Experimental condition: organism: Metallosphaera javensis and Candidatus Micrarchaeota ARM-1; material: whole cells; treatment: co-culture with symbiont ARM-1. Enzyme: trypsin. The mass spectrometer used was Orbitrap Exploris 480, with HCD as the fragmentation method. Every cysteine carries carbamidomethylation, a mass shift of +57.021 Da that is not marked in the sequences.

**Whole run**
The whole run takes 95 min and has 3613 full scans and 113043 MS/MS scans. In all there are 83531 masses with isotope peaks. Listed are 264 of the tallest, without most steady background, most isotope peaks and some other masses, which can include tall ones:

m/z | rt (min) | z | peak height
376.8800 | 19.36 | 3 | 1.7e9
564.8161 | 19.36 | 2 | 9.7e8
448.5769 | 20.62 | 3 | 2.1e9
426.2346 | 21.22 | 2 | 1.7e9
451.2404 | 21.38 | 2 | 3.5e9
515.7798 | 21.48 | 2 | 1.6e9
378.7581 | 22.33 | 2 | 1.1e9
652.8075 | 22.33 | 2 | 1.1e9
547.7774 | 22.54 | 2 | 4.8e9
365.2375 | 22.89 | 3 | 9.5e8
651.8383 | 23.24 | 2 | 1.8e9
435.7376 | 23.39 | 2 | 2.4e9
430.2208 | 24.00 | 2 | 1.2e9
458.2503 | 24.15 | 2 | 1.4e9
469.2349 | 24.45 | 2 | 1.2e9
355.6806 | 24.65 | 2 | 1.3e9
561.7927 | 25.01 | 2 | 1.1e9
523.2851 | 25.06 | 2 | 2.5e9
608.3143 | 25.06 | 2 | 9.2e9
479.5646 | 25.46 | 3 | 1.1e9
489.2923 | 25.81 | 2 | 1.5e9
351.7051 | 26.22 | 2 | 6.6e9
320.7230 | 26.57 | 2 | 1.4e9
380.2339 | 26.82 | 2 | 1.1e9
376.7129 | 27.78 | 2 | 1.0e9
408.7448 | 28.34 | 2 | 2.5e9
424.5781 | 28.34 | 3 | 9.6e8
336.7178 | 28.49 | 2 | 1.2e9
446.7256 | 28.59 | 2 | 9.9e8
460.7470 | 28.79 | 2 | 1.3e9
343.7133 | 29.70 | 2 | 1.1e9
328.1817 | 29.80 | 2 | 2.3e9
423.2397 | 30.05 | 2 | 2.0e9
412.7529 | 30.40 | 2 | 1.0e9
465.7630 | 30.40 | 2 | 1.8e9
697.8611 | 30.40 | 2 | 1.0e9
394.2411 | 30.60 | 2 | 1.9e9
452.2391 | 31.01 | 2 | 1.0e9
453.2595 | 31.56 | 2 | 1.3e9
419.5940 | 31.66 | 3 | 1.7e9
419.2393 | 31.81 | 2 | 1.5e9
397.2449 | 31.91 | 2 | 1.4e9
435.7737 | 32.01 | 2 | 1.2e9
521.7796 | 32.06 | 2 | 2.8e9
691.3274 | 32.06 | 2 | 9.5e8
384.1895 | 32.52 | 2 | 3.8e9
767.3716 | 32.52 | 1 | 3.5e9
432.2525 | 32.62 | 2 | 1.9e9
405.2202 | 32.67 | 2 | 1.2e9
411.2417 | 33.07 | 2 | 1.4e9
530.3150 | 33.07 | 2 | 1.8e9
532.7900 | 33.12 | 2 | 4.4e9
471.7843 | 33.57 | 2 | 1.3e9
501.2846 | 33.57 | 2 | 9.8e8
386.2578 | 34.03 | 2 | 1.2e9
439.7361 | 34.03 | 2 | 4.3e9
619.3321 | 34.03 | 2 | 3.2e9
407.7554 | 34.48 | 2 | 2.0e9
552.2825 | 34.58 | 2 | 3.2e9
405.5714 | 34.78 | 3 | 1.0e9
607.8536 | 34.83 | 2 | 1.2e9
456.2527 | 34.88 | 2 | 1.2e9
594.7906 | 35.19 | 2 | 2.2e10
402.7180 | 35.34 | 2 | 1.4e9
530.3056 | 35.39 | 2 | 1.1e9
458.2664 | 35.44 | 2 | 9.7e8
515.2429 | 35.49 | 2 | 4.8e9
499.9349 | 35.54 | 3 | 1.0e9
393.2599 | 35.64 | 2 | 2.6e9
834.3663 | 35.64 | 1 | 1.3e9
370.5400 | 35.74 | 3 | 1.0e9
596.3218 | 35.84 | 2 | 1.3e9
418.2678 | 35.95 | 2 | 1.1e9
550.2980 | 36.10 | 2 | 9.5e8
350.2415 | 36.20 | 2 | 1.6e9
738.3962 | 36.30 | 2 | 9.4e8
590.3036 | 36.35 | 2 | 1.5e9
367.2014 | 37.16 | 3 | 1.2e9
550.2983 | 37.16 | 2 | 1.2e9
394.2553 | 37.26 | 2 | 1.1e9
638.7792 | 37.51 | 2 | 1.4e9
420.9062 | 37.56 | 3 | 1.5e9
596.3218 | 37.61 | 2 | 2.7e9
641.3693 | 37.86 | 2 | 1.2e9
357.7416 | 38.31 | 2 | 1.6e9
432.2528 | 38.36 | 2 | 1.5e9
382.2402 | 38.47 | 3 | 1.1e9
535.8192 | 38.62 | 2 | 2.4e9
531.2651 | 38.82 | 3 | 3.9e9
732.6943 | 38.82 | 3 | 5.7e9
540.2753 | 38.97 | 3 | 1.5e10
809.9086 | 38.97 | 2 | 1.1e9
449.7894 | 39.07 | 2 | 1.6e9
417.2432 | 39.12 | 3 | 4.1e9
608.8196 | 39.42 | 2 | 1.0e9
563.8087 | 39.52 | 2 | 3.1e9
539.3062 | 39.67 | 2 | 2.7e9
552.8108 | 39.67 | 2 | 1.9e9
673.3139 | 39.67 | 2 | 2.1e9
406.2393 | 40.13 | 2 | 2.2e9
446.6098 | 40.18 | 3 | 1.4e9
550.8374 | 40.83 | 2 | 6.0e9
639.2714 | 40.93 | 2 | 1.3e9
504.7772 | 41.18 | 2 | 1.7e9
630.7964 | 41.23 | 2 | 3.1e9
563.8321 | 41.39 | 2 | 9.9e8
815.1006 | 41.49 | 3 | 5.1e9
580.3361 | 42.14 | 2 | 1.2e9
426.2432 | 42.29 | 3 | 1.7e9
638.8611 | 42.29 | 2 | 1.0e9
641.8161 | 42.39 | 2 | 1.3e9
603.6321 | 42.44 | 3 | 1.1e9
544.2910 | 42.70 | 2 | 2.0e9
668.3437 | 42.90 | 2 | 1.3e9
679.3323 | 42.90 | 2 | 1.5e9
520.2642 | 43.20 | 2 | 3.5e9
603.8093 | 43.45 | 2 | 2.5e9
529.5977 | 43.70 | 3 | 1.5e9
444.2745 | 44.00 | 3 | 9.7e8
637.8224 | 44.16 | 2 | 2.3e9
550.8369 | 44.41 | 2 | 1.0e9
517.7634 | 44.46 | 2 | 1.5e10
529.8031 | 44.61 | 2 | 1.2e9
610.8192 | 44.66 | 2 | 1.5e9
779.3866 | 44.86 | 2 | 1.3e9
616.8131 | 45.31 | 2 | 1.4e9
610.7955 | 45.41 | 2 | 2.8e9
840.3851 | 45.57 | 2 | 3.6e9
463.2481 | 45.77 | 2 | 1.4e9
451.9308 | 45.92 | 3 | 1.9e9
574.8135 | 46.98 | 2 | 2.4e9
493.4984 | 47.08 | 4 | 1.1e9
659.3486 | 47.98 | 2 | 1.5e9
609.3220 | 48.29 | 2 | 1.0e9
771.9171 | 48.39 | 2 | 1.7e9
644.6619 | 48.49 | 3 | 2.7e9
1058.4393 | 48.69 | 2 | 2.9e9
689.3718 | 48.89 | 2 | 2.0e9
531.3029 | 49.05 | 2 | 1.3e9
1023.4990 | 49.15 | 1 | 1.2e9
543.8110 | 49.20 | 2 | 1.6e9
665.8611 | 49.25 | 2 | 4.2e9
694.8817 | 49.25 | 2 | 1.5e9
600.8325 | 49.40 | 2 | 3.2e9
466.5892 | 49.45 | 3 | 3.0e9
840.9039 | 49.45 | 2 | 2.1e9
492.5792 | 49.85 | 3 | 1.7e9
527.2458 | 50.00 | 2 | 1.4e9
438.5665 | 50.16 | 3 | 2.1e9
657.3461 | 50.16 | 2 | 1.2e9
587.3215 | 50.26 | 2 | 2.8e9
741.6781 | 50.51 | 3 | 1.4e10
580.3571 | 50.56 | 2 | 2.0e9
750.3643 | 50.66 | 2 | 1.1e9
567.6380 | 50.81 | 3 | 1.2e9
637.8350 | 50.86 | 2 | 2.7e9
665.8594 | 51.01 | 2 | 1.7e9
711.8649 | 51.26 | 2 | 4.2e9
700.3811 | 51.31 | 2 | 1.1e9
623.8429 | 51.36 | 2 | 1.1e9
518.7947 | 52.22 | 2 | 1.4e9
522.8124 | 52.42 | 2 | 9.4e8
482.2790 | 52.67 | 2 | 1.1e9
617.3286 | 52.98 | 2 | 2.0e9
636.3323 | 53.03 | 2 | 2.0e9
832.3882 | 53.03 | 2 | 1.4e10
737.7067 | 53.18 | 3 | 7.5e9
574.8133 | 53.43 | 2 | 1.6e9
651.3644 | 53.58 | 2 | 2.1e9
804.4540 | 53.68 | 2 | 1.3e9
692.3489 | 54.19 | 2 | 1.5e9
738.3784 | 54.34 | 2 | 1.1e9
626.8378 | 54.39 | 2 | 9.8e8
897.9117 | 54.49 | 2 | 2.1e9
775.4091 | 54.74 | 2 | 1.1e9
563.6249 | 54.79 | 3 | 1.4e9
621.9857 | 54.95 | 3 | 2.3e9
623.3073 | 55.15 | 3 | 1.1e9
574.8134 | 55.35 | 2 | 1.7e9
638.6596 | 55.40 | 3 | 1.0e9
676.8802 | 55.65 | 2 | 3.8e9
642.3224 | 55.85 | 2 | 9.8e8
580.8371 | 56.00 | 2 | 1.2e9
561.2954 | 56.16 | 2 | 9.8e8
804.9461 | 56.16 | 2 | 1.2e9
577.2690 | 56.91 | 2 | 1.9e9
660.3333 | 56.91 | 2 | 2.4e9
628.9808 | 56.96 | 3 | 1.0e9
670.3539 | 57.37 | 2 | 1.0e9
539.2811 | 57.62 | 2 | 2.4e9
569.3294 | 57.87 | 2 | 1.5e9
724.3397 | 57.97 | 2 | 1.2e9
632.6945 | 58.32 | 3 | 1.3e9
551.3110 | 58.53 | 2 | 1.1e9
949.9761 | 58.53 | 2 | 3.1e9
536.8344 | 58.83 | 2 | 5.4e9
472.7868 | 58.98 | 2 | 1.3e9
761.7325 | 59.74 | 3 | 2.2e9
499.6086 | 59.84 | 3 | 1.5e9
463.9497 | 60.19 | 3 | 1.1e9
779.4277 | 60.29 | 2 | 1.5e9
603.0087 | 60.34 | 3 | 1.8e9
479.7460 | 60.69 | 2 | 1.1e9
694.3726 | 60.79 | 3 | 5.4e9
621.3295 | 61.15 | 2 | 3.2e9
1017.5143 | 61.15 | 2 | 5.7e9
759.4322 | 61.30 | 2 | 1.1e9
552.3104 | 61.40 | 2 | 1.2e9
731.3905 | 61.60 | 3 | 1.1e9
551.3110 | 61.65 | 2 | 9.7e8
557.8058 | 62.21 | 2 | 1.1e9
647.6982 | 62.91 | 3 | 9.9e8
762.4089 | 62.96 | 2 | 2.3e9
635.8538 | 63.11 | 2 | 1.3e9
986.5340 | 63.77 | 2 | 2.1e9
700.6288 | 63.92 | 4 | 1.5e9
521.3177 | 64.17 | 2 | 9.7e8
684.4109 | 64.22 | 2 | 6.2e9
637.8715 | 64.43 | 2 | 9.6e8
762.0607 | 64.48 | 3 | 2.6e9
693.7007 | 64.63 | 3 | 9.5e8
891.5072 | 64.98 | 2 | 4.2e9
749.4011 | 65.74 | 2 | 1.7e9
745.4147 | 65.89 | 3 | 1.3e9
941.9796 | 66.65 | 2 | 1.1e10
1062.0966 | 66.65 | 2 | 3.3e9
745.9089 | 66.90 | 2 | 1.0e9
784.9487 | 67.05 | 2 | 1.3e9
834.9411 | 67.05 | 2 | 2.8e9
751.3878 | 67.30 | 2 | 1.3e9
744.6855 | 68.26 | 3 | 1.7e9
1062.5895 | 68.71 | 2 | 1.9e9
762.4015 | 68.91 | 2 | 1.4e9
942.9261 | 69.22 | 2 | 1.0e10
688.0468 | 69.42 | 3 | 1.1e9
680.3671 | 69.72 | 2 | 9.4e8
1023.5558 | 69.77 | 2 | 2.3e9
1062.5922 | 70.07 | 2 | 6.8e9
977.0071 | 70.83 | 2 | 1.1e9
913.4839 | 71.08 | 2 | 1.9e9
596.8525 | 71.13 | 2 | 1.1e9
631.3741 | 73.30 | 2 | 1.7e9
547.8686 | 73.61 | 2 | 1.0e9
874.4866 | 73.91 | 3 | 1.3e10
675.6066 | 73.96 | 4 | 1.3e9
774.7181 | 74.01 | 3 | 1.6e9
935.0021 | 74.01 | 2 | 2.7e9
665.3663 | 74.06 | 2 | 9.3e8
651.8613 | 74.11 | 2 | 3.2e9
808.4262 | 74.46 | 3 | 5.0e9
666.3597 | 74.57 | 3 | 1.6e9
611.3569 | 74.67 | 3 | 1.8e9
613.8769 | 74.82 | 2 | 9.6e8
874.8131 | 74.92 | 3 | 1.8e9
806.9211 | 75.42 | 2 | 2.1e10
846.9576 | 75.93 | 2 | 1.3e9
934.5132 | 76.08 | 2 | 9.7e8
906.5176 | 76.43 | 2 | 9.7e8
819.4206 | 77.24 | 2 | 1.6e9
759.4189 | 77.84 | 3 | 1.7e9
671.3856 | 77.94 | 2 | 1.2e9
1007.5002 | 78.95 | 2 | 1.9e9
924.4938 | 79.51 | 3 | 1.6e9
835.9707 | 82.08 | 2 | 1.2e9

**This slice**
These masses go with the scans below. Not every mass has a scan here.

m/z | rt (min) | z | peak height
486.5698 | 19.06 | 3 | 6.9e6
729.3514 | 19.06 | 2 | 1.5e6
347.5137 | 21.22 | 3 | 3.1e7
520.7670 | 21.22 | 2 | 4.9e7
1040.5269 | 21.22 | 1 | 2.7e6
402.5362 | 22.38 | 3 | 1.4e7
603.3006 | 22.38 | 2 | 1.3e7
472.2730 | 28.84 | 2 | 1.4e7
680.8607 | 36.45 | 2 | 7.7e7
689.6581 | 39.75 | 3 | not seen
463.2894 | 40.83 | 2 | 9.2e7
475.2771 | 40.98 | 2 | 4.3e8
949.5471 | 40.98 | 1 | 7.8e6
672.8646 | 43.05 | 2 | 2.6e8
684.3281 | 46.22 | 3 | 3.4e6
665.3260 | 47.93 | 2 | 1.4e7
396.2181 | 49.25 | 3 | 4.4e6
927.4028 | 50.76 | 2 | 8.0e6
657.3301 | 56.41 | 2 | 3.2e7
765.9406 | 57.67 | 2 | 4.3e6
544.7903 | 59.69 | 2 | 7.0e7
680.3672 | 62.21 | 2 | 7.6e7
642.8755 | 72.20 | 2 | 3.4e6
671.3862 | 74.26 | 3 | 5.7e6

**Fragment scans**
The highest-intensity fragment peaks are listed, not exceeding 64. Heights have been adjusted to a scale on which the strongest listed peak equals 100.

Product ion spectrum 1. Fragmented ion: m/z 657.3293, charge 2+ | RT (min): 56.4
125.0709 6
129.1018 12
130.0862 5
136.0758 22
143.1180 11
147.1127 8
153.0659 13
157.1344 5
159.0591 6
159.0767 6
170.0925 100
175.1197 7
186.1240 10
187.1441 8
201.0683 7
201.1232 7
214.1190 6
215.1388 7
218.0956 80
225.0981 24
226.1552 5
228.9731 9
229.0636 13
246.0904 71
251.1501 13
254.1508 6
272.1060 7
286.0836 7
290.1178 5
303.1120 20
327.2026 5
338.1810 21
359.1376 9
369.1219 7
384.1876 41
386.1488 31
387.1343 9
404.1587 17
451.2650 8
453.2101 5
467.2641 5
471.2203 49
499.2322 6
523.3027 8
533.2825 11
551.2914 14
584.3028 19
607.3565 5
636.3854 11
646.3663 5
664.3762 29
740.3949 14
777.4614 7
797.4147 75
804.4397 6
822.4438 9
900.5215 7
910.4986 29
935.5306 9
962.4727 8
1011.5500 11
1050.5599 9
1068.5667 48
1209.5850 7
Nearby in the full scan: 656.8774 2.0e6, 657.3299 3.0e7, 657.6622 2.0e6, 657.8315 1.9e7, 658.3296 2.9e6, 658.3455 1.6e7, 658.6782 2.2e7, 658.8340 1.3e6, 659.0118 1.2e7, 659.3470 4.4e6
Labelled peaks: 384.1876 [y3], 471.2203 [y4], 584.3028 [y5], 740.3949 [y7], 797.4147 [y8], 910.4986 [y9], 1011.5500 [y10], 1068.5667 [y11], 246.0904 [b2], 303.1120 [b3], 404.1587 [b4], 453.2101 [y4-H2O], 1050.5599 [y11-H2O], 229.0636 [b2-NH3], 286.0836 [b3-NH3], 386.1488 [b4-H2O], 387.1343 [b4-NH3], 499.2322 [b5-H2O], 218.0956 [a2], 159.0767 [internal GT], 187.1441 [internal TI-CO], 201.1232 [internal IS], 214.1190 [internal GGV], 215.1388 [internal TI], 225.0981 [internal SH], 251.1501 [internal HL], 272.1060 [internal MGT-H2O], 290.1178 [internal MGT], 327.2026 [internal IGGV], 338.1810 [internal ISH], 451.2650 [internal ISHL]
Top candidate: NMGTIGGVISHLD
Reliability: confident, 99%

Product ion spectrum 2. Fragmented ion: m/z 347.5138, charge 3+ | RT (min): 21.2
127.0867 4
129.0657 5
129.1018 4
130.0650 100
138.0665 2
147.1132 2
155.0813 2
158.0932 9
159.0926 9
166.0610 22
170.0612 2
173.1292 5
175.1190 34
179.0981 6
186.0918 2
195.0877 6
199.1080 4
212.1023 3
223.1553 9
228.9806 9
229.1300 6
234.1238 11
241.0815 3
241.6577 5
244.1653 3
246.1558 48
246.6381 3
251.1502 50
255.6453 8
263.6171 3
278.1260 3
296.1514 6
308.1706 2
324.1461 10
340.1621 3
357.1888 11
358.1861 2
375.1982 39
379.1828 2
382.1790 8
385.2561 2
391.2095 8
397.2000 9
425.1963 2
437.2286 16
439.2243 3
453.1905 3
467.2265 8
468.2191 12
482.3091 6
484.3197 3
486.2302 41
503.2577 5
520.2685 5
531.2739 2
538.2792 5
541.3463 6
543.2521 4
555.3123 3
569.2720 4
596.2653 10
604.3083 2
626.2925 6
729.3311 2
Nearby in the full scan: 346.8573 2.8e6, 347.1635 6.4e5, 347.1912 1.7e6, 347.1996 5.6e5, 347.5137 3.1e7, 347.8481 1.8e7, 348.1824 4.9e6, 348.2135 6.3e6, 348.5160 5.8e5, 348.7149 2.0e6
Labelled peaks: 175.1190 [y1], 246.1558 [y2], 375.1982 [y3], 503.2577 [y4], 604.3083 [y5], 251.1502 [b2], 437.2286 [b3], 538.2792 [b4], 158.0932 [y1-NH3], 229.1300 [y2-NH3], 357.1888 [y3-H2O], 179.0981 [y3-H2O++], 486.2302 [y4-NH3], 520.2685 [b4-H2O], 425.1963 [b7-NH3++], 223.1553 [a2], 296.1514 [internal HW-CO], 324.1461 [internal HW], 159.0926 [immonium W]
Top candidate: IHWTQEAR
Reliability: confident, 99%

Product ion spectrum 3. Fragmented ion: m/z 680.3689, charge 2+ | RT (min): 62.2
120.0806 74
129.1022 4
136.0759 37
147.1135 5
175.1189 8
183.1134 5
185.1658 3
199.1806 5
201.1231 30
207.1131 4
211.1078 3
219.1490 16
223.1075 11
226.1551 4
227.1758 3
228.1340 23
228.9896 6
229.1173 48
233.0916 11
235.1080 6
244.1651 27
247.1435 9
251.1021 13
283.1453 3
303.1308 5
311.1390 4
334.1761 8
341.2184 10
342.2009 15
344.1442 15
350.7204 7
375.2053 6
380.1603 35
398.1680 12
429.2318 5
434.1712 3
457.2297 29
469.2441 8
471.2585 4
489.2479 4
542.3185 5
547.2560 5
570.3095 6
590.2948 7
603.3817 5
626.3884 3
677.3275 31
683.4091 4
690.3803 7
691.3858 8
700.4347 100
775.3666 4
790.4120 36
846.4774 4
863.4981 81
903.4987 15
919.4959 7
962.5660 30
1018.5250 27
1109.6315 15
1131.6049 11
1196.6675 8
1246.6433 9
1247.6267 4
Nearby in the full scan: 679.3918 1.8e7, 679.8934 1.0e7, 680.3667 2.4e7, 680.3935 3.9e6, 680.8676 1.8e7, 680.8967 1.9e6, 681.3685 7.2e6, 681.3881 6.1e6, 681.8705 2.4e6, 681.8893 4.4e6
Labelled peaks: 175.1189 [y1], 603.3817 [y5], 700.4347 [y6], 350.7204 [y6++], 863.4981 [y7], 962.5660 [y8], 1109.6315 [y9], 1196.6675 [y10], 251.1021 [b2], 398.1680 [b3], 683.4091 [y6-NH3], 846.4774 [y7-NH3], 233.0916 [b2-H2O], 380.1603 [b3-H2O], 223.1075 [a2], 199.1806 [internal IL-CO], 207.1131 [internal SF-CO], 219.1490 [internal FV-CO], 227.1758 [internal IL], 235.1080 [internal SF], 247.1435 [internal FV], 334.1761 [internal SFV], 120.0806 [immonium F], 136.0759 [immonium Y]
Top candidate: YSFVYPTTILR
Reliability: confident, 99%

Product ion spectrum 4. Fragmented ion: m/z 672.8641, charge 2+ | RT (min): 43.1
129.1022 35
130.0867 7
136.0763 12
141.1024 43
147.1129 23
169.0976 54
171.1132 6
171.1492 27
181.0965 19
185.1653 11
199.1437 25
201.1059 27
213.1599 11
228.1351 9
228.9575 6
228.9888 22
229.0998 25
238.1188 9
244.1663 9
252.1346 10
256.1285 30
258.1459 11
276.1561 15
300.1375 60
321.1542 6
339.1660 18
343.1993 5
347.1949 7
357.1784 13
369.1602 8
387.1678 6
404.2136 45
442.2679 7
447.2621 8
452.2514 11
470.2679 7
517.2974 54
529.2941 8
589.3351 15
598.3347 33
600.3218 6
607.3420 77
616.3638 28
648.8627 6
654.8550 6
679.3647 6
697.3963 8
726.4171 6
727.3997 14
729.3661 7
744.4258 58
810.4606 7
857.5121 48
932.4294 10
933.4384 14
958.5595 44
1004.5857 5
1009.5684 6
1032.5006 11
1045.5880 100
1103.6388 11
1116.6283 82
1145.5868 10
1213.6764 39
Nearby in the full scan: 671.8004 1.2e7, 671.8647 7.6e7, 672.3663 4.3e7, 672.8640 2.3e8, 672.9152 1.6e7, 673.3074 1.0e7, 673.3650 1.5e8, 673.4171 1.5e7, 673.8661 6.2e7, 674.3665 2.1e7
Labelled peaks: 147.1129 [y1], 276.1561 [y2], 347.1949 [y3], 404.2136 [y4], 517.2974 [y5], 616.3638 [y6], 744.4258 [y7], 857.5121 [y8], 958.5595 [y9], 1045.5880 [y10], 1116.6283 [y11], 1213.6764 [y12], 607.3420 [y12++], 229.0998 [b2], 300.1375 [b3], 387.1678 [b4], 729.3661 [b7], 129.1022 [y1-H2O], 130.0867 [y1-NH3], 258.1459 [y2-H2O], 726.4171 [y7-H2O], 727.3997 [y7-NH3], 598.3347 [y12-H2O++], 369.1602 [b4-H2O], 201.1059 [a2], 141.1024 [internal PA-CO], 169.0976 [internal PA], 171.1132 [internal LG], 185.1653 [internal VL-CO], 213.1599 [internal VL], 228.1351 [internal QV], 238.1188 [internal PAS-H2O], 256.1285 [internal PAS], 343.1993 [internal TIQ], 357.1784 [internal PAST], 442.2679 [internal TIQV]
Top candidate: MPASTIQVLGAEK
Reliability: confident, 99%

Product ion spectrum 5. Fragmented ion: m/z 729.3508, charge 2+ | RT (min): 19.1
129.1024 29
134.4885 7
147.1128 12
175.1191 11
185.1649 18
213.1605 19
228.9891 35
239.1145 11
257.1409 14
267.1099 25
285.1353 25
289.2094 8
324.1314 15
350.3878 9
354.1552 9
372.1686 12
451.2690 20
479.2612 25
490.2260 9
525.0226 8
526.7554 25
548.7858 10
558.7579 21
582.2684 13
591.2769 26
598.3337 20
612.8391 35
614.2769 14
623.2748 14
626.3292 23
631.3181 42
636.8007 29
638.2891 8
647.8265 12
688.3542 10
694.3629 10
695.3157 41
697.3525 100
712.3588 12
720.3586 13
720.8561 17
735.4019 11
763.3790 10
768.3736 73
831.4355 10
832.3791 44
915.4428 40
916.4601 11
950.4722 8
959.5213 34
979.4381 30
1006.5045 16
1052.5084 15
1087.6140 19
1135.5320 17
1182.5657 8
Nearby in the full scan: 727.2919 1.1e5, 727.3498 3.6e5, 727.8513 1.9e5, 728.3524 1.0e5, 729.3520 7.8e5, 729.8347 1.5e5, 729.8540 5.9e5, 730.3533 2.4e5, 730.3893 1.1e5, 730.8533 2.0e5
Labelled peaks: 175.1191 [y1], 638.2891 [y6], 695.3157 [y7], 832.3791 [y8], 979.4381 [y9], 490.2260 [y9++], 558.7579 [y10++], 623.2748 [y11++], 213.1605 [b2], 479.2612 [b4], 626.3292 [b5], 763.3790 [b6], 631.3181 [y7-CH4SO], 768.3736 [y8-CH4SO], 915.4428 [y9-CH4SO], 1052.5084 [y10-CH4SO], 526.7554 [y10-CH4SO++], 591.2769 [y11-CH4SO++], 614.2769 [y11-H2O++], 185.1649 [a2], 451.2690 [a4], 598.3337 [a5], 697.3525 [prec-CH4SO++], 720.3586 [prec-H2O++], 720.8561 [prec-H2O++ isotope]
Top candidate: VLEHFHGGTM[+15.9949]TGR
Reliability: confident, 99%

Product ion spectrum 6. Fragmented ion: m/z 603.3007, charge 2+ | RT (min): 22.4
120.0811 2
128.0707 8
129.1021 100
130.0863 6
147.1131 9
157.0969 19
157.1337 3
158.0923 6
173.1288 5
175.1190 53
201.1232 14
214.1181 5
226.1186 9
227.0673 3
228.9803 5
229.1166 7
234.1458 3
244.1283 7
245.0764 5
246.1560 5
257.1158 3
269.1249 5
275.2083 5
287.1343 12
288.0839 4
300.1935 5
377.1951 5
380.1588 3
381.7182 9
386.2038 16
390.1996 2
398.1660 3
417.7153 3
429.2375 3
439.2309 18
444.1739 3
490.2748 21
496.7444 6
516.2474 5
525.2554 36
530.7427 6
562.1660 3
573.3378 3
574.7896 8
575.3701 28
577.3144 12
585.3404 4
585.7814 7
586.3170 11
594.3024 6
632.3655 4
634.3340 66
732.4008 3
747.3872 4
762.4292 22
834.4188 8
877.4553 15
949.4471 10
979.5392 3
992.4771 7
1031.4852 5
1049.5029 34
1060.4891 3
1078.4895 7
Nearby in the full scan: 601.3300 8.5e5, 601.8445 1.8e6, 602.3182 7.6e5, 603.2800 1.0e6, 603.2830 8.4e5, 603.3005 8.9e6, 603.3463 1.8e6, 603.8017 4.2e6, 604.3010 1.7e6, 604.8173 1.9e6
Labelled peaks: 175.1190 [y1], 246.1560 [y2], 377.1951 [y3], 490.2748 [y4], 577.3144 [y5], 634.3340 [y6], 762.4292 [y7], 381.7182 [y7++], 877.4553 [y8], 439.2309 [y8++], 992.4771 [y9], 496.7444 [y9++], 1049.5029 [y10], 525.2554 [y10++], 574.7896 [y11++], 157.0969 [b2], 214.1181 [b3], 444.1739 [b5], 1031.4852 [b11], 516.2474 [b11++], 158.0923 [y1-NH3], 129.1021 [a2], 173.1288 [internal SL-CO], 201.1232 [internal SL], 244.1283 [internal DK], 288.0839 [internal GDD]
Top candidate: GVGDDKGSLMAR
Reliability: confident, 99%

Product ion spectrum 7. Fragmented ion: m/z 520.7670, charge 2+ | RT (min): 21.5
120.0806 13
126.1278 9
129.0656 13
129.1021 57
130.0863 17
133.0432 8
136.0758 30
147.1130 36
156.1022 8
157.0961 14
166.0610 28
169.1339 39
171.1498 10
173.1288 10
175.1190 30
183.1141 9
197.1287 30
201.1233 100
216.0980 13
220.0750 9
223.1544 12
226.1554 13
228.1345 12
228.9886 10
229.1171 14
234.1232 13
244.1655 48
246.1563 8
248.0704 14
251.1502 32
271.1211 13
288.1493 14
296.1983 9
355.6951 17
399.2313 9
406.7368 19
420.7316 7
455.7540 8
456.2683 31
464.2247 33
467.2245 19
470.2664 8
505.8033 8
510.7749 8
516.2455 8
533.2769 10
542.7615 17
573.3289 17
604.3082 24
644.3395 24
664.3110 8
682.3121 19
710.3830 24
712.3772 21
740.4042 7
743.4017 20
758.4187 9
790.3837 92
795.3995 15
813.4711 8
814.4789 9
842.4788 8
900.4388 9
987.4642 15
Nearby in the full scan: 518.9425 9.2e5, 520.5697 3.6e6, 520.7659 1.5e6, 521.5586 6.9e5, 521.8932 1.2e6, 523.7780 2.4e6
The same neutral mass as scan 2, at another charge and at about the same time. Shared peaks include that scan's b2, y1, y2 and y5.
Labelled peaks: 175.1190 [y1], 246.1563 [y2], 604.3082 [y5], 790.3837 [y6], 464.2247 [y7++], 251.1502 [b2], 223.1544 [a2]
Top candidate: IHWTQEAR
Reliability: fairly confident, 95%

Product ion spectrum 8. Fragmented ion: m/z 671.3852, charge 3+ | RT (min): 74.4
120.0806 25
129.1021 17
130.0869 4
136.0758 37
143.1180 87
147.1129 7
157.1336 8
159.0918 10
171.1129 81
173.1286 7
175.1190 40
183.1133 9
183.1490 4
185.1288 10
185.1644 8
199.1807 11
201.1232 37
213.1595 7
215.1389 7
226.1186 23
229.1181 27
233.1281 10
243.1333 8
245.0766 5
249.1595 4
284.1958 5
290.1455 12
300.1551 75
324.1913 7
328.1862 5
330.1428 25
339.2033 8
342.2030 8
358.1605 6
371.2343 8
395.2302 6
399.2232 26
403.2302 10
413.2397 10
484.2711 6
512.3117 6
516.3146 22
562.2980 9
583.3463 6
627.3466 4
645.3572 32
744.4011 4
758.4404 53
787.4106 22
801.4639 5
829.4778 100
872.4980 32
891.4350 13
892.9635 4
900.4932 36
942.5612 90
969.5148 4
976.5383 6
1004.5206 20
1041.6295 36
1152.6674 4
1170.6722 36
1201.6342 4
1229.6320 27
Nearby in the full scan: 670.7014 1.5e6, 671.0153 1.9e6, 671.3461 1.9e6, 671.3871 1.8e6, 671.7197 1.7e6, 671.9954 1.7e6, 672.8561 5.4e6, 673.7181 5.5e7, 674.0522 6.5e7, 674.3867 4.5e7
Labelled peaks: none
Top candidate: not identified
Some peaks fit a peptide that may have been co-isolated: AVEVLALELLDR (2+, m/z 670.89): 171.1129 [b2], 175.1190 [y1], 290.1455 [y2], 300.1551 [b3], 399.2232 [b4], 403.2302 [y3], 512.3117 [b5], 516.3146 [y4], 583.3463 [b6], 645.3572 [y5], 758.4404 [y6], 829.4778 [y7], 942.5612 [y8], 1041.6295 [y9], 1170.6722 [y10]

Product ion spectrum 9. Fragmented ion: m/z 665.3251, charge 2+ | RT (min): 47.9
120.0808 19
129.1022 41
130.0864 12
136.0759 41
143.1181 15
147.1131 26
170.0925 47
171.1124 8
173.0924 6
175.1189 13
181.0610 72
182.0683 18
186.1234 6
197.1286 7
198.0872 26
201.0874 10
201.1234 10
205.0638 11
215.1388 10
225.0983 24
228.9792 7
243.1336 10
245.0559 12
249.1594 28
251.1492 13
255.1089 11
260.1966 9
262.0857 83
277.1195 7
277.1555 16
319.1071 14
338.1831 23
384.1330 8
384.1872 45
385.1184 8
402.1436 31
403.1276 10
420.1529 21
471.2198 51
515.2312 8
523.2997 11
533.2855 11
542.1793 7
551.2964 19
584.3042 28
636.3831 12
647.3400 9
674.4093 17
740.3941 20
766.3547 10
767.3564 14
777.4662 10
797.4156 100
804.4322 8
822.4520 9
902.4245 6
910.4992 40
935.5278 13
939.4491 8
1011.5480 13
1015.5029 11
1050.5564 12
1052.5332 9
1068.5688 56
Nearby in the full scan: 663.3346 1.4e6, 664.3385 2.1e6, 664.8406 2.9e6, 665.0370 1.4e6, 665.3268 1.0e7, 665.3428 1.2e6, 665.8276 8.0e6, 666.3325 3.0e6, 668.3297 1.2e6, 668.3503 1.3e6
Against scan 1, the neutral mass is about 15.99 Da heavier. Shared peaks include that scan's y3, y4, y5, y7, y8, y9, y10 and y11. Shifted by that mass: that scan's b2 to 262.0857, b3 to 319.1071, b4 to 420.1529.
Labelled peaks: 384.1872 [y3], 471.2198 [y4], 584.3042 [y5], 740.3941 [y7], 797.4156 [y8], 910.4992 [y9], 1011.5480 [y10], 1068.5688 [y11], 262.0857 [b2], 319.1071 [b3], 420.1529 [b4], 1050.5564 [y11-H2O], 198.0872 [b2-CH4SO], 245.0559 [b2-NH3], 255.1089 [b3-CH4SO], 402.1436 [b4-H2O], 403.1276 [b4-NH3], 515.2312 [b5-H2O], 143.1181 [internal IG-CO], 171.1124 [internal IG], 197.1286 [internal TI-H2O], 201.1234 [internal IS], 205.0638 [internal M[+15.9949]G], 215.1388 [internal TI], 225.0983 [internal SH], 251.1492 [internal HL], 338.1831 [internal ISH]
Top candidate: NM[+15.9949]GTIGGVISHLD
Reliability: confident, 99%

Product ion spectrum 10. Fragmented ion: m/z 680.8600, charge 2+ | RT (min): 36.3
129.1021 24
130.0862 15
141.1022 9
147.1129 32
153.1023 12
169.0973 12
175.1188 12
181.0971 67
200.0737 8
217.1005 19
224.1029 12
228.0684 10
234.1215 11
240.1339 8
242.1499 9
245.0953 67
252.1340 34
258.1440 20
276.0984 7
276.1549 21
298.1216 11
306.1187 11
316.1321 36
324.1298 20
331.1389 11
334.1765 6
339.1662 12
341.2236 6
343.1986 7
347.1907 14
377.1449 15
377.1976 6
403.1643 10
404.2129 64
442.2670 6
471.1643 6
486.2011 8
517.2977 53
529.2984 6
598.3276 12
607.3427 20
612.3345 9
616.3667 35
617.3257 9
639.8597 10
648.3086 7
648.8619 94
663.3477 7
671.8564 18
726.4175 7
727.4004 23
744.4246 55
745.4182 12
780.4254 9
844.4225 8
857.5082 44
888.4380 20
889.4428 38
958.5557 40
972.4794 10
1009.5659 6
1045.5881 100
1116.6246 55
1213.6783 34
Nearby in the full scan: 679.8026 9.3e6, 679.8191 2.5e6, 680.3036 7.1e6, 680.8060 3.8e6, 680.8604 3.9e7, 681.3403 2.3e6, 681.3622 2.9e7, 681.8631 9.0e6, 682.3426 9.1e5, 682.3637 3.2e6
Against scan 4, this peptide measures about 15.99 Da heavier. Recurring here: scan 4's y6, y7, y8, y9, y10, y11, y12 and y12++. Shifted by that mass: that scan's b2 to 245.0953, b3 to 316.1321, b4 to 403.1643.
Labelled peaks: 147.1129 [y1], 276.1549 [y2], 347.1907 [y3], 404.2129 [y4], 517.2977 [y5], 616.3667 [y6], 744.4246 [y7], 857.5082 [y8], 958.5557 [y9], 1045.5881 [y10], 1116.6246 [y11], 1213.6783 [y12], 607.3427 [y12++], 245.0953 [b2], 316.1321 [b3], 403.1643 [b4], 844.4225 [b8], 129.1021 [y1-H2O], 130.0862 [y1-NH3], 258.1440 [y2-H2O], 726.4175 [y7-H2O], 727.4004 [y7-NH3], 181.0971 [b2-CH4SO], 252.1340 [b3-CH4SO], 298.1216 [b3-H2O], 339.1662 [b4-CH4SO], 486.2011 [b5-H2O], 780.4254 [b8-CH4SO], 217.1005 [a2], 648.8619 [prec-CH4SO++], 671.8564 [prec-H2O++], 141.1022 [internal PA-CO], 169.0973 [internal PA], 242.1499 [internal IQ], 343.1986 [internal TIQ], 442.2670 [internal TIQV]
Top candidate: M[+15.9949]PASTIQVLGAEK
Reliability: confident, 99%

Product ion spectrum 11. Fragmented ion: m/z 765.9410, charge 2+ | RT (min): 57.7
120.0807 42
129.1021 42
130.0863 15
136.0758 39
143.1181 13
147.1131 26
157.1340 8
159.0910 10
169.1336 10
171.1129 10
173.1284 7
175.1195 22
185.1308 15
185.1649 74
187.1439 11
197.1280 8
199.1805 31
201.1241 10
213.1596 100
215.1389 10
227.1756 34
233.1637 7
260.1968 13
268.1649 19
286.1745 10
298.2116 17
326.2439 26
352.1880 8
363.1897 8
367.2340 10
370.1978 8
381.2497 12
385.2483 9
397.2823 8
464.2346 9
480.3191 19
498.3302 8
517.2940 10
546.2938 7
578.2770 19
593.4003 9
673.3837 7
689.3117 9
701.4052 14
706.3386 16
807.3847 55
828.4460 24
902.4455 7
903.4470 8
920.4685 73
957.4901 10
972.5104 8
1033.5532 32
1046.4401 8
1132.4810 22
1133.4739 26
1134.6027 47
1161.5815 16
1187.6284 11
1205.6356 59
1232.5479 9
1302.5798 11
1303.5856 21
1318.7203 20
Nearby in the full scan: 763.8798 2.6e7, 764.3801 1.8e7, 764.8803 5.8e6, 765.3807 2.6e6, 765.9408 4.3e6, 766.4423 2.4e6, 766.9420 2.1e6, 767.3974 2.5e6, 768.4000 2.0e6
Labelled peaks: 147.1131 [y1], 363.1897 [y3], 464.2346 [y4], 578.2770 [y5], 706.3386 [y6], 807.3847 [y7], 920.4685 [y8], 1033.5532 [y9], 1134.6027 [y10], 1205.6356 [y11], 1318.7203 [y12], 213.1596 [b2], 326.2439 [b3], 397.2823 [b4], 498.3302 [b5], 129.1021 [y1-H2O], 130.0863 [y1-NH3], 689.3117 [y6-NH3], 903.4470 [y8-NH3], 1187.6284 [y11-H2O], 480.3191 [b5-H2O], 593.4003 [b6-H2O], 185.1649 [a2], 187.1439 [internal TI-CO], 197.1280 [internal TI-H2O], 199.1805 [internal LI-CO], 215.1389 [internal TI], 227.1756 [internal LI], 268.1649 [internal IAT-H2O], 286.1745 [internal IAT], 298.2116 [internal LIA]
Top candidate: VLIATILTQNTTDK
Reliability: confident, 99%

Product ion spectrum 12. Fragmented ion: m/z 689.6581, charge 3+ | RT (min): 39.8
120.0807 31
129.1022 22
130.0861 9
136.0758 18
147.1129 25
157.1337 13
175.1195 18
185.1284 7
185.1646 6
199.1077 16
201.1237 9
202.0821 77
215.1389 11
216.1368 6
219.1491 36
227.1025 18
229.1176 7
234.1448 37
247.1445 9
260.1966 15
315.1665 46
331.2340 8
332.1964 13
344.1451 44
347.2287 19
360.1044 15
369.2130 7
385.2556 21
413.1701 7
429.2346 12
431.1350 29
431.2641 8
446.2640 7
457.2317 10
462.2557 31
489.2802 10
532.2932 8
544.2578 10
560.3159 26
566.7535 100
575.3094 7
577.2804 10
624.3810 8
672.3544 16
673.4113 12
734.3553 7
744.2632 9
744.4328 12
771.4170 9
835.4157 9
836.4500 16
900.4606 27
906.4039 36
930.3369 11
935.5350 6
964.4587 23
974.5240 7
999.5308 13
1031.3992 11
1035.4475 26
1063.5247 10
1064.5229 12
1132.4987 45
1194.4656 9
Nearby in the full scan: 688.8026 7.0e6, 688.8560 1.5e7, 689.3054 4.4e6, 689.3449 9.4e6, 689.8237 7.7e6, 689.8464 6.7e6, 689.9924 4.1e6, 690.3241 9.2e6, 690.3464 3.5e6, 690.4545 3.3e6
Labelled peaks: 175.1195 [y1], 489.2802 [y4], 560.3159 [y5], 673.4113 [y6], 744.4328 [y7], 974.5240 [y9], 1194.4656 [b10], 136.0758 [immonium Y]
Top candidate: TYHAWGM[+15.9949]TETEAIATVNR
Reliability: fairly confident, 90%
Likely co-fragmented peptide: VFPEGDETDLEK (2+, m/z 689.82): 147.1129 [y1], 247.1445 [b2], 734.3553 [y6], 906.4039 [y8], 1035.4475 [y9], 1132.4987 [y10]

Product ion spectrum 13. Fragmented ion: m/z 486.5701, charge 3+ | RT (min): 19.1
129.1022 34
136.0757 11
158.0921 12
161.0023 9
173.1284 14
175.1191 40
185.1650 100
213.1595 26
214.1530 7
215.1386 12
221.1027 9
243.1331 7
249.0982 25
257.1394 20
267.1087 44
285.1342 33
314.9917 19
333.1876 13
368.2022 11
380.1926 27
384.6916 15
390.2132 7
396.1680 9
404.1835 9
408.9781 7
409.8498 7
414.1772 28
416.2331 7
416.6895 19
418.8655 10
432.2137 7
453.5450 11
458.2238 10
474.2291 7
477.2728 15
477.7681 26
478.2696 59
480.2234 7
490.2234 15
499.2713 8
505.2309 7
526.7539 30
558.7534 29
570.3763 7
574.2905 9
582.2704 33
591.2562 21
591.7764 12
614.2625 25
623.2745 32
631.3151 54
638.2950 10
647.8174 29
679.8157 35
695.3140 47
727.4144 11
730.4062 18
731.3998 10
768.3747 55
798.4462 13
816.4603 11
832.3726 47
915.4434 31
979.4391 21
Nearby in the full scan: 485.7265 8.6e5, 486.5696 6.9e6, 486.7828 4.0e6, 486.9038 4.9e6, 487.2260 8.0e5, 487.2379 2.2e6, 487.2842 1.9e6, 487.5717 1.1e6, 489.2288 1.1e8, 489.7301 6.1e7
Same neutral mass as scan 5, at another charge and at about the same time. Shared peaks include scan 5's y1, y6, y7, y8, y9, y9++, y10++ and y11++.
Labelled peaks: 175.1191 [y1], 333.1876 [y3], 480.2234 [y4], 638.2950 [y6], 695.3140 [y7], 832.3726 [y8], 416.6895 [y8++], 979.4391 [y9], 490.2234 [y9++], 558.7534 [y10++], 623.2745 [y11++], 679.8157 [y12++], 453.5450 [y12+++], 213.1595 [b2], 158.0921 [y1-NH3], 574.2905 [y6-CH4SO], 631.3151 [y7-CH4SO], 768.3747 [y8-CH4SO], 384.6916 [y8-CH4SO++], 915.4434 [y9-CH4SO], 458.2238 [y9-CH4SO++], 526.7539 [y10-CH4SO++], 647.8174 [y12-CH4SO++], 185.1650 [a2], 380.1926 [internal LEH], 396.1680 [internal EHF-H2O], 414.1772 [internal EHF]
Top candidate: VLEHFHGGTM[+15.9949]TGR
Reliability: confident, 99%

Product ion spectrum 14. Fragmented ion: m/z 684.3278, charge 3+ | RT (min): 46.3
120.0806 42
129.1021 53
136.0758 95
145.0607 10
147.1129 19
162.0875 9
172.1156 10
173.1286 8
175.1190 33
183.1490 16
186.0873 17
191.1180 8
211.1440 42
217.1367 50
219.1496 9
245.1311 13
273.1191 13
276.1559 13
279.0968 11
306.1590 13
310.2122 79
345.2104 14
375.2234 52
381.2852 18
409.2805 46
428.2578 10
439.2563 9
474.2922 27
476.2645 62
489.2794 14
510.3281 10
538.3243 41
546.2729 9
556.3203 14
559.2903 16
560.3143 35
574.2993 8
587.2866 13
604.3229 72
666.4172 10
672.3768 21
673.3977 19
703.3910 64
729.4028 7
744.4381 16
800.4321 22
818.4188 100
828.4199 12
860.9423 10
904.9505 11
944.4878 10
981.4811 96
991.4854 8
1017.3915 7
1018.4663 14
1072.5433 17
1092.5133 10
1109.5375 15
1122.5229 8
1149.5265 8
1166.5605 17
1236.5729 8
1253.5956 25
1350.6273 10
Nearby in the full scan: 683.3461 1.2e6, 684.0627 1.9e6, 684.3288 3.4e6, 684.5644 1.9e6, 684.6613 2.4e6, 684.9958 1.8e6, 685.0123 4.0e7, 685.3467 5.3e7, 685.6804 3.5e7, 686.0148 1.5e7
Compared with scan 12, this peptide measures about 15.99 Da lighter. The peaks in common include that scan's y1, y4, y5, y6 and y7.
Labelled peaks: 175.1190 [y1], 489.2794 [y4], 560.3143 [y5], 673.3977 [y6], 744.4381 [y7], 136.0758 [immonium Y]
Top candidate: TYHAWGMTETEAIATVNR
Reliability: fairly confident, 90%

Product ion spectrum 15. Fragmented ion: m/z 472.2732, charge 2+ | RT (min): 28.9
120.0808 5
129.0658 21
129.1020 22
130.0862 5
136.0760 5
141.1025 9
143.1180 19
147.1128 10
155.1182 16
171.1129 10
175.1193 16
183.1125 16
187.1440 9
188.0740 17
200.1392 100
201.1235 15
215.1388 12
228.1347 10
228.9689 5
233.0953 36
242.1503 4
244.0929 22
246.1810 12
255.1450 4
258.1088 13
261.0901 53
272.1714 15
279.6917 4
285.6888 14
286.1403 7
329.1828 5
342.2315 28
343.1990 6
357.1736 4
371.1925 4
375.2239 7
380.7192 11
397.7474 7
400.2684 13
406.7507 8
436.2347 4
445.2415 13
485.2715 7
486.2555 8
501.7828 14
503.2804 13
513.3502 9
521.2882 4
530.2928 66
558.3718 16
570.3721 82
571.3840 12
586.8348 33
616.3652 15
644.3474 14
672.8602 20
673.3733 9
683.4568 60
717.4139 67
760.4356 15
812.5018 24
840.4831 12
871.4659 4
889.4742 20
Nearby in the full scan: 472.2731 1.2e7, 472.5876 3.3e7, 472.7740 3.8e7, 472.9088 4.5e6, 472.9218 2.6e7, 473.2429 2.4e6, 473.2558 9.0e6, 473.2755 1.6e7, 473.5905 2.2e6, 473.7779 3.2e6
Labelled peaks: 175.1193 [y1], 272.1714 [y2], 400.2684 [y3], 513.3502 [y4], 570.3721 [y5], 285.6888 [y5++], 683.4568 [y6], 342.2315 [y6++], 812.5018 [y7], 406.7507 [y7++], 261.0901 [b2], 255.1450 [y2-NH3], 397.7474 [y7-H2O++], 233.0953 [a2]
Top candidate: MEIGLKPR
Reliability: confident, 99%

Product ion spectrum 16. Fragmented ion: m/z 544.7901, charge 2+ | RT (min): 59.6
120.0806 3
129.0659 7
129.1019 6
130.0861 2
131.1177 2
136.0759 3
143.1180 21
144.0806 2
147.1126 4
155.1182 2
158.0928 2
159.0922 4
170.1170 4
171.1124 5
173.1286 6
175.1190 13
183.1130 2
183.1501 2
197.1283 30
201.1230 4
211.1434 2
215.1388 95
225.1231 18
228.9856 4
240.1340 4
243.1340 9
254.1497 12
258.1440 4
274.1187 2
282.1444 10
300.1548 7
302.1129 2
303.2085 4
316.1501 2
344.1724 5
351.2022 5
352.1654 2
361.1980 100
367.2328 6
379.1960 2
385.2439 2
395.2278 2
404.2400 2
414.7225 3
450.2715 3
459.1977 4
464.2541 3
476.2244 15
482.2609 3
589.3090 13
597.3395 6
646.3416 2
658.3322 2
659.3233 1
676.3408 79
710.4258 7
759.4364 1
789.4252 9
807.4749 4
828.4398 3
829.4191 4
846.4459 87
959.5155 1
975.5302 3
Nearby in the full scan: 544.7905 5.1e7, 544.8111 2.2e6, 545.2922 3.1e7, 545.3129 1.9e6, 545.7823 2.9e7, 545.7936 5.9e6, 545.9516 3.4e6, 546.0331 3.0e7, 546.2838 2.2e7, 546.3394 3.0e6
Labelled peaks: 175.1190 [y1], 361.1980 [y2], 476.2244 [y3], 589.3090 [y4], 676.3408 [y5], 789.4252 [y6], 846.4459 [y7], 243.1340 [b2], 300.1548 [b3], 158.0928 [y1-NH3], 344.1724 [y2-NH3], 459.1977 [y3-NH3], 658.3322 [y5-H2O], 828.4398 [y7-H2O], 829.4191 [y7-NH3], 414.7225 [y7-H2O++], 225.1231 [b2-H2O], 282.1444 [b3-H2O], 395.2278 [b4-H2O], 482.2609 [b5-H2O], 215.1388 [a2], 143.1180 [internal IG-CO], 171.1124 [internal IG], 173.1286 [internal LS-CO], 183.1130 [internal LS-H2O], 201.1230 [internal LS], 240.1340 [internal GLS-H2O], 258.1440 [internal GLS], 274.1187 [internal DW-CO], 302.1129 [internal DW], 316.1501 [internal SID], 159.0922 [immonium W]
Top candidate: EIGLSIDWR
Reliability: confident, 99%

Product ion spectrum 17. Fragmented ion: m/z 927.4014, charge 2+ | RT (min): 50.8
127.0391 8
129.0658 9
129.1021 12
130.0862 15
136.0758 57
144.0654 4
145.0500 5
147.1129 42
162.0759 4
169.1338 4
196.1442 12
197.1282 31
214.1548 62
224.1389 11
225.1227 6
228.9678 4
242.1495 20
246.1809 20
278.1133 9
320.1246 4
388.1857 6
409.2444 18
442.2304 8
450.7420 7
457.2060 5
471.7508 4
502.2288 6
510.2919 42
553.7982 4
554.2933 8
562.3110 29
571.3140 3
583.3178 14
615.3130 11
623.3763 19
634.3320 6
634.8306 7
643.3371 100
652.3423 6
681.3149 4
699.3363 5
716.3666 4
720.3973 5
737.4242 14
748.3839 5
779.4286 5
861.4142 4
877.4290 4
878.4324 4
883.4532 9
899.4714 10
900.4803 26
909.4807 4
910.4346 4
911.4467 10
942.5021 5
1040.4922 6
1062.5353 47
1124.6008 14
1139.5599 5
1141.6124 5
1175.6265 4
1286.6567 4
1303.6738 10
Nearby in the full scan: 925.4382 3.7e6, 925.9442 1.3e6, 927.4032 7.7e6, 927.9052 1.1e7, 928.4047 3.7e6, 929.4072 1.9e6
Labelled peaks: none
Top candidate: no peptide assigned

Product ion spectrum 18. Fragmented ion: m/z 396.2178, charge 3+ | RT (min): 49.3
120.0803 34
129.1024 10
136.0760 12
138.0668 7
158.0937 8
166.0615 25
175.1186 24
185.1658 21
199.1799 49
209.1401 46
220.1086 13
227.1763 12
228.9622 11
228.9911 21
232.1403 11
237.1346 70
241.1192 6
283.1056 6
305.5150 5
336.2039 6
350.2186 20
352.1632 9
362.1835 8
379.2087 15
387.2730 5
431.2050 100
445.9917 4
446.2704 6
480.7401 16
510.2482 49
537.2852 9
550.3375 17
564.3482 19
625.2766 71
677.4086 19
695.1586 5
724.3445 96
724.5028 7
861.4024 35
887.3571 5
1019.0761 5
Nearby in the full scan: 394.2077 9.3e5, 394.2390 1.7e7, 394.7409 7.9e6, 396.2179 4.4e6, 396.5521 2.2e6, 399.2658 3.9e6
Labelled peaks: 175.1186 [y1], 232.1403 [y2], 379.2087 [y3], 510.2482 [y4], 625.2766 [y5], 724.3445 [y6], 861.4024 [y7], 431.2050 [y7++], 480.7401 [y8++], 537.2852 [y9++], 227.1763 [b2], 158.0937 [y1-NH3], 362.1835 [y3-NH3], 199.1799 [a2], 209.1401 [internal VH-CO], 237.1346 [internal VH], 336.2039 [internal VHV], 350.2186 [internal LVH], 352.1632 [internal HVD], 120.0803 [immonium F]
Top candidate: LLVHVDMFGR
Reliability: confident, 99%

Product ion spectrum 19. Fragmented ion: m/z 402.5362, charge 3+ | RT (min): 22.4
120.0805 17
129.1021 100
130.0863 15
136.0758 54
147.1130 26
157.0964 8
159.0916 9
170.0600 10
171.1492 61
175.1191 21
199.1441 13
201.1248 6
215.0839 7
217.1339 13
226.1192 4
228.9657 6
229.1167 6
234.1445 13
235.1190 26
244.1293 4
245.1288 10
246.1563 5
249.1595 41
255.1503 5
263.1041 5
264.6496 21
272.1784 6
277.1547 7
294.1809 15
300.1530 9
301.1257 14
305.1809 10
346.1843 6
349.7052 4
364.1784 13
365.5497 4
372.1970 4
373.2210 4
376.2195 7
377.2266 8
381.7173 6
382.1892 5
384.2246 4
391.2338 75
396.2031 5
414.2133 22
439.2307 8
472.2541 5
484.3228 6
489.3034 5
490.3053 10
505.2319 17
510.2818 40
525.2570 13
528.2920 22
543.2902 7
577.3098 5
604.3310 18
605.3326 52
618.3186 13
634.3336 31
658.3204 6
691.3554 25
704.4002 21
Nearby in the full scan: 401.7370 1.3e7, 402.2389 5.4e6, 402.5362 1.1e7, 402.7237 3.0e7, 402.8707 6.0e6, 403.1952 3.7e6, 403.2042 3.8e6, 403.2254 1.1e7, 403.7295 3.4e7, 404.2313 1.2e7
Same neutral mass as scan 6, at another charge and at about the same time. The peaks in common include that scan's b2, y1, y2, y5, y6, y7++, y8++ and y10++.
Labelled peaks: 175.1191 [y1], 246.1563 [y2], 577.3098 [y5], 634.3336 [y6], 381.7173 [y7++], 439.2307 [y8++], 525.2570 [y10++], 157.0964 [b2], 129.1021 [a2]
Top candidate: GVGDDKGSLMAR
Reliability: confident, 99%

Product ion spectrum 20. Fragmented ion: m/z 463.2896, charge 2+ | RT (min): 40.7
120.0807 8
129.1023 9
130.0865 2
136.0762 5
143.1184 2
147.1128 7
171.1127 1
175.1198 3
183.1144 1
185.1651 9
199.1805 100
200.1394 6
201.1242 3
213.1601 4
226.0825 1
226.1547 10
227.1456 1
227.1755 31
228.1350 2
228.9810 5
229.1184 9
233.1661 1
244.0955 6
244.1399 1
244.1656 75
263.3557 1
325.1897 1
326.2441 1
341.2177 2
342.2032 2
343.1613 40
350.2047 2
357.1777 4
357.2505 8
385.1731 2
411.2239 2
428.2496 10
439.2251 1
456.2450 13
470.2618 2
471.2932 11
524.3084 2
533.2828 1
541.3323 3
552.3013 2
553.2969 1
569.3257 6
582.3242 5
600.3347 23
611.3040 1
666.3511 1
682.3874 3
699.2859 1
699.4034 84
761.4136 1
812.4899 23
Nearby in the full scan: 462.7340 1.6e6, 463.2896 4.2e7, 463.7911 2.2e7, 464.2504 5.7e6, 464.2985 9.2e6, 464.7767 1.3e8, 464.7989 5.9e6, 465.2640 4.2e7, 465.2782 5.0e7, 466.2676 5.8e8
Labelled peaks: none
Top candidate: no reliable match

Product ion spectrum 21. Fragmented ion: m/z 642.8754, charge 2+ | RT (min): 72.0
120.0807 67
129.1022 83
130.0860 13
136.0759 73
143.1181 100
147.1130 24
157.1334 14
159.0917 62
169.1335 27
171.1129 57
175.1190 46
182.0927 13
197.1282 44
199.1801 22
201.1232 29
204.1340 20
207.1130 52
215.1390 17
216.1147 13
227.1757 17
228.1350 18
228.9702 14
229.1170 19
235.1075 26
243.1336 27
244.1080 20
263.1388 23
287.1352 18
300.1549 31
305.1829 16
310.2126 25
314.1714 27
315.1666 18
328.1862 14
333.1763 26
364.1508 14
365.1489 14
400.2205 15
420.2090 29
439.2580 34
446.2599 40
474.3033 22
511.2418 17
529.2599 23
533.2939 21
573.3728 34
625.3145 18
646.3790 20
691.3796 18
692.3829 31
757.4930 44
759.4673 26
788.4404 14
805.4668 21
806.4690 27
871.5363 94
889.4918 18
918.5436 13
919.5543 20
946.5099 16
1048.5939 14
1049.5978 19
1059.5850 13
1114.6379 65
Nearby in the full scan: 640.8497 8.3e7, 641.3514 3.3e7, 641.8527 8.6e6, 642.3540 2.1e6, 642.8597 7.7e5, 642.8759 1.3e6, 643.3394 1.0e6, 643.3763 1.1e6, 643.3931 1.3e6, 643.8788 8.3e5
Labelled peaks: none
Top candidate: no confident match

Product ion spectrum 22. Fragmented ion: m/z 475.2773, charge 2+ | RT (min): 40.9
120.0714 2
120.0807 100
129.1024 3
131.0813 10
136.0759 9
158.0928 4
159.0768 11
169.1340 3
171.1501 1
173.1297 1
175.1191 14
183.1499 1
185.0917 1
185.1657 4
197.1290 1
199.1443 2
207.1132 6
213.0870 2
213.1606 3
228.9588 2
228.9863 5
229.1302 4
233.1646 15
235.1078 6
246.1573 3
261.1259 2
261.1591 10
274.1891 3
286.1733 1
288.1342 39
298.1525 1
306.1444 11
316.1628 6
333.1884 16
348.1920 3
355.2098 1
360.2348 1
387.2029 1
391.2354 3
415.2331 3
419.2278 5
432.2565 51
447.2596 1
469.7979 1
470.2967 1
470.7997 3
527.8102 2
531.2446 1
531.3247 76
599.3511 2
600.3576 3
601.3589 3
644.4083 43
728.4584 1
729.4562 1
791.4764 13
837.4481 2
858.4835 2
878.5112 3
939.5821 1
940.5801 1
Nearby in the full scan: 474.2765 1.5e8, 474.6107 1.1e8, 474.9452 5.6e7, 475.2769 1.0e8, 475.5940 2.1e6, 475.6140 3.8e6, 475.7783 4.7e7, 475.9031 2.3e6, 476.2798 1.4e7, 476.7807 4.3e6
Labelled peaks: 175.1191 [y1], 246.1573 [y2], 333.1884 [y3], 432.2565 [y4], 531.3247 [y5], 644.4083 [y6], 791.4764 [y7], 878.5112 [y8], 159.0768 [b2], 306.1444 [b3], 419.2278 [b4], 158.0928 [y1-NH3], 229.1302 [y2-NH3], 316.1628 [y3-NH3], 415.2331 [y4-NH3], 288.1342 [b3-H2O], 599.3511 [b6-H2O], 131.0813 [a2], 391.2354 [a4], 171.1501 [internal VV-CO], 185.1657 [internal LV-CO], 199.1443 [internal VV], 207.1132 [internal SF-CO], 213.1606 [internal LV], 233.1646 [internal FL-CO], 235.1078 [internal SF], 261.1591 [internal FL], 348.1920 [internal SFL], 447.2596 [internal SFLV], 120.0807 [immonium F]
Top candidate: ASFLVVSAR
Reliability: confident, 99%

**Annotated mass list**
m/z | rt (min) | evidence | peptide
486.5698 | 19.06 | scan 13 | VLEHFHGGTM[+15.9949]TGR
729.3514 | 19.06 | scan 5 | VLEHFHGGTM[+15.9949]TGR
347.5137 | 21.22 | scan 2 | IHWTQEAR
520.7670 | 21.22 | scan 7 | IHWTQEAR
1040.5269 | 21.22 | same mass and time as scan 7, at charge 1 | IHWTQEAR
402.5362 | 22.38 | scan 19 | GVGDDKGSLMAR
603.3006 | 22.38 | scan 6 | GVGDDKGSLMAR
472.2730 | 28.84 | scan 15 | MEIGLKPR
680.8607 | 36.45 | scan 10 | M[+15.9949]PASTIQVLGAEK
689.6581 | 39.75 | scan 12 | TYHAWGM[+15.9949]TETEAIATVNR
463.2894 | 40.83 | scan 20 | unlabelled
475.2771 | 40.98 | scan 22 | ASFLVVSAR
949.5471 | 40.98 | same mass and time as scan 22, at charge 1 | ASFLVVSAR
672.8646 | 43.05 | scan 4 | MPASTIQVLGAEK
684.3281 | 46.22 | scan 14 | TYHAWGMTETEAIATVNR
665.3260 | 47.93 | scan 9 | NM[+15.9949]GTIGGVISHLD
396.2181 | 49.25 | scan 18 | LLVHVDMFGR
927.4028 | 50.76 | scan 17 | unlabelled
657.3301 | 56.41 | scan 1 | NMGTIGGVISHLD
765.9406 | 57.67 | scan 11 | VLIATILTQNTTDK
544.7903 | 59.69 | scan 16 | EIGLSIDWR
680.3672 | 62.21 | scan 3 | YSFVYPTTILR
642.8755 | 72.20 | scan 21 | unlabelled
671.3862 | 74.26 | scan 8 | unlabelled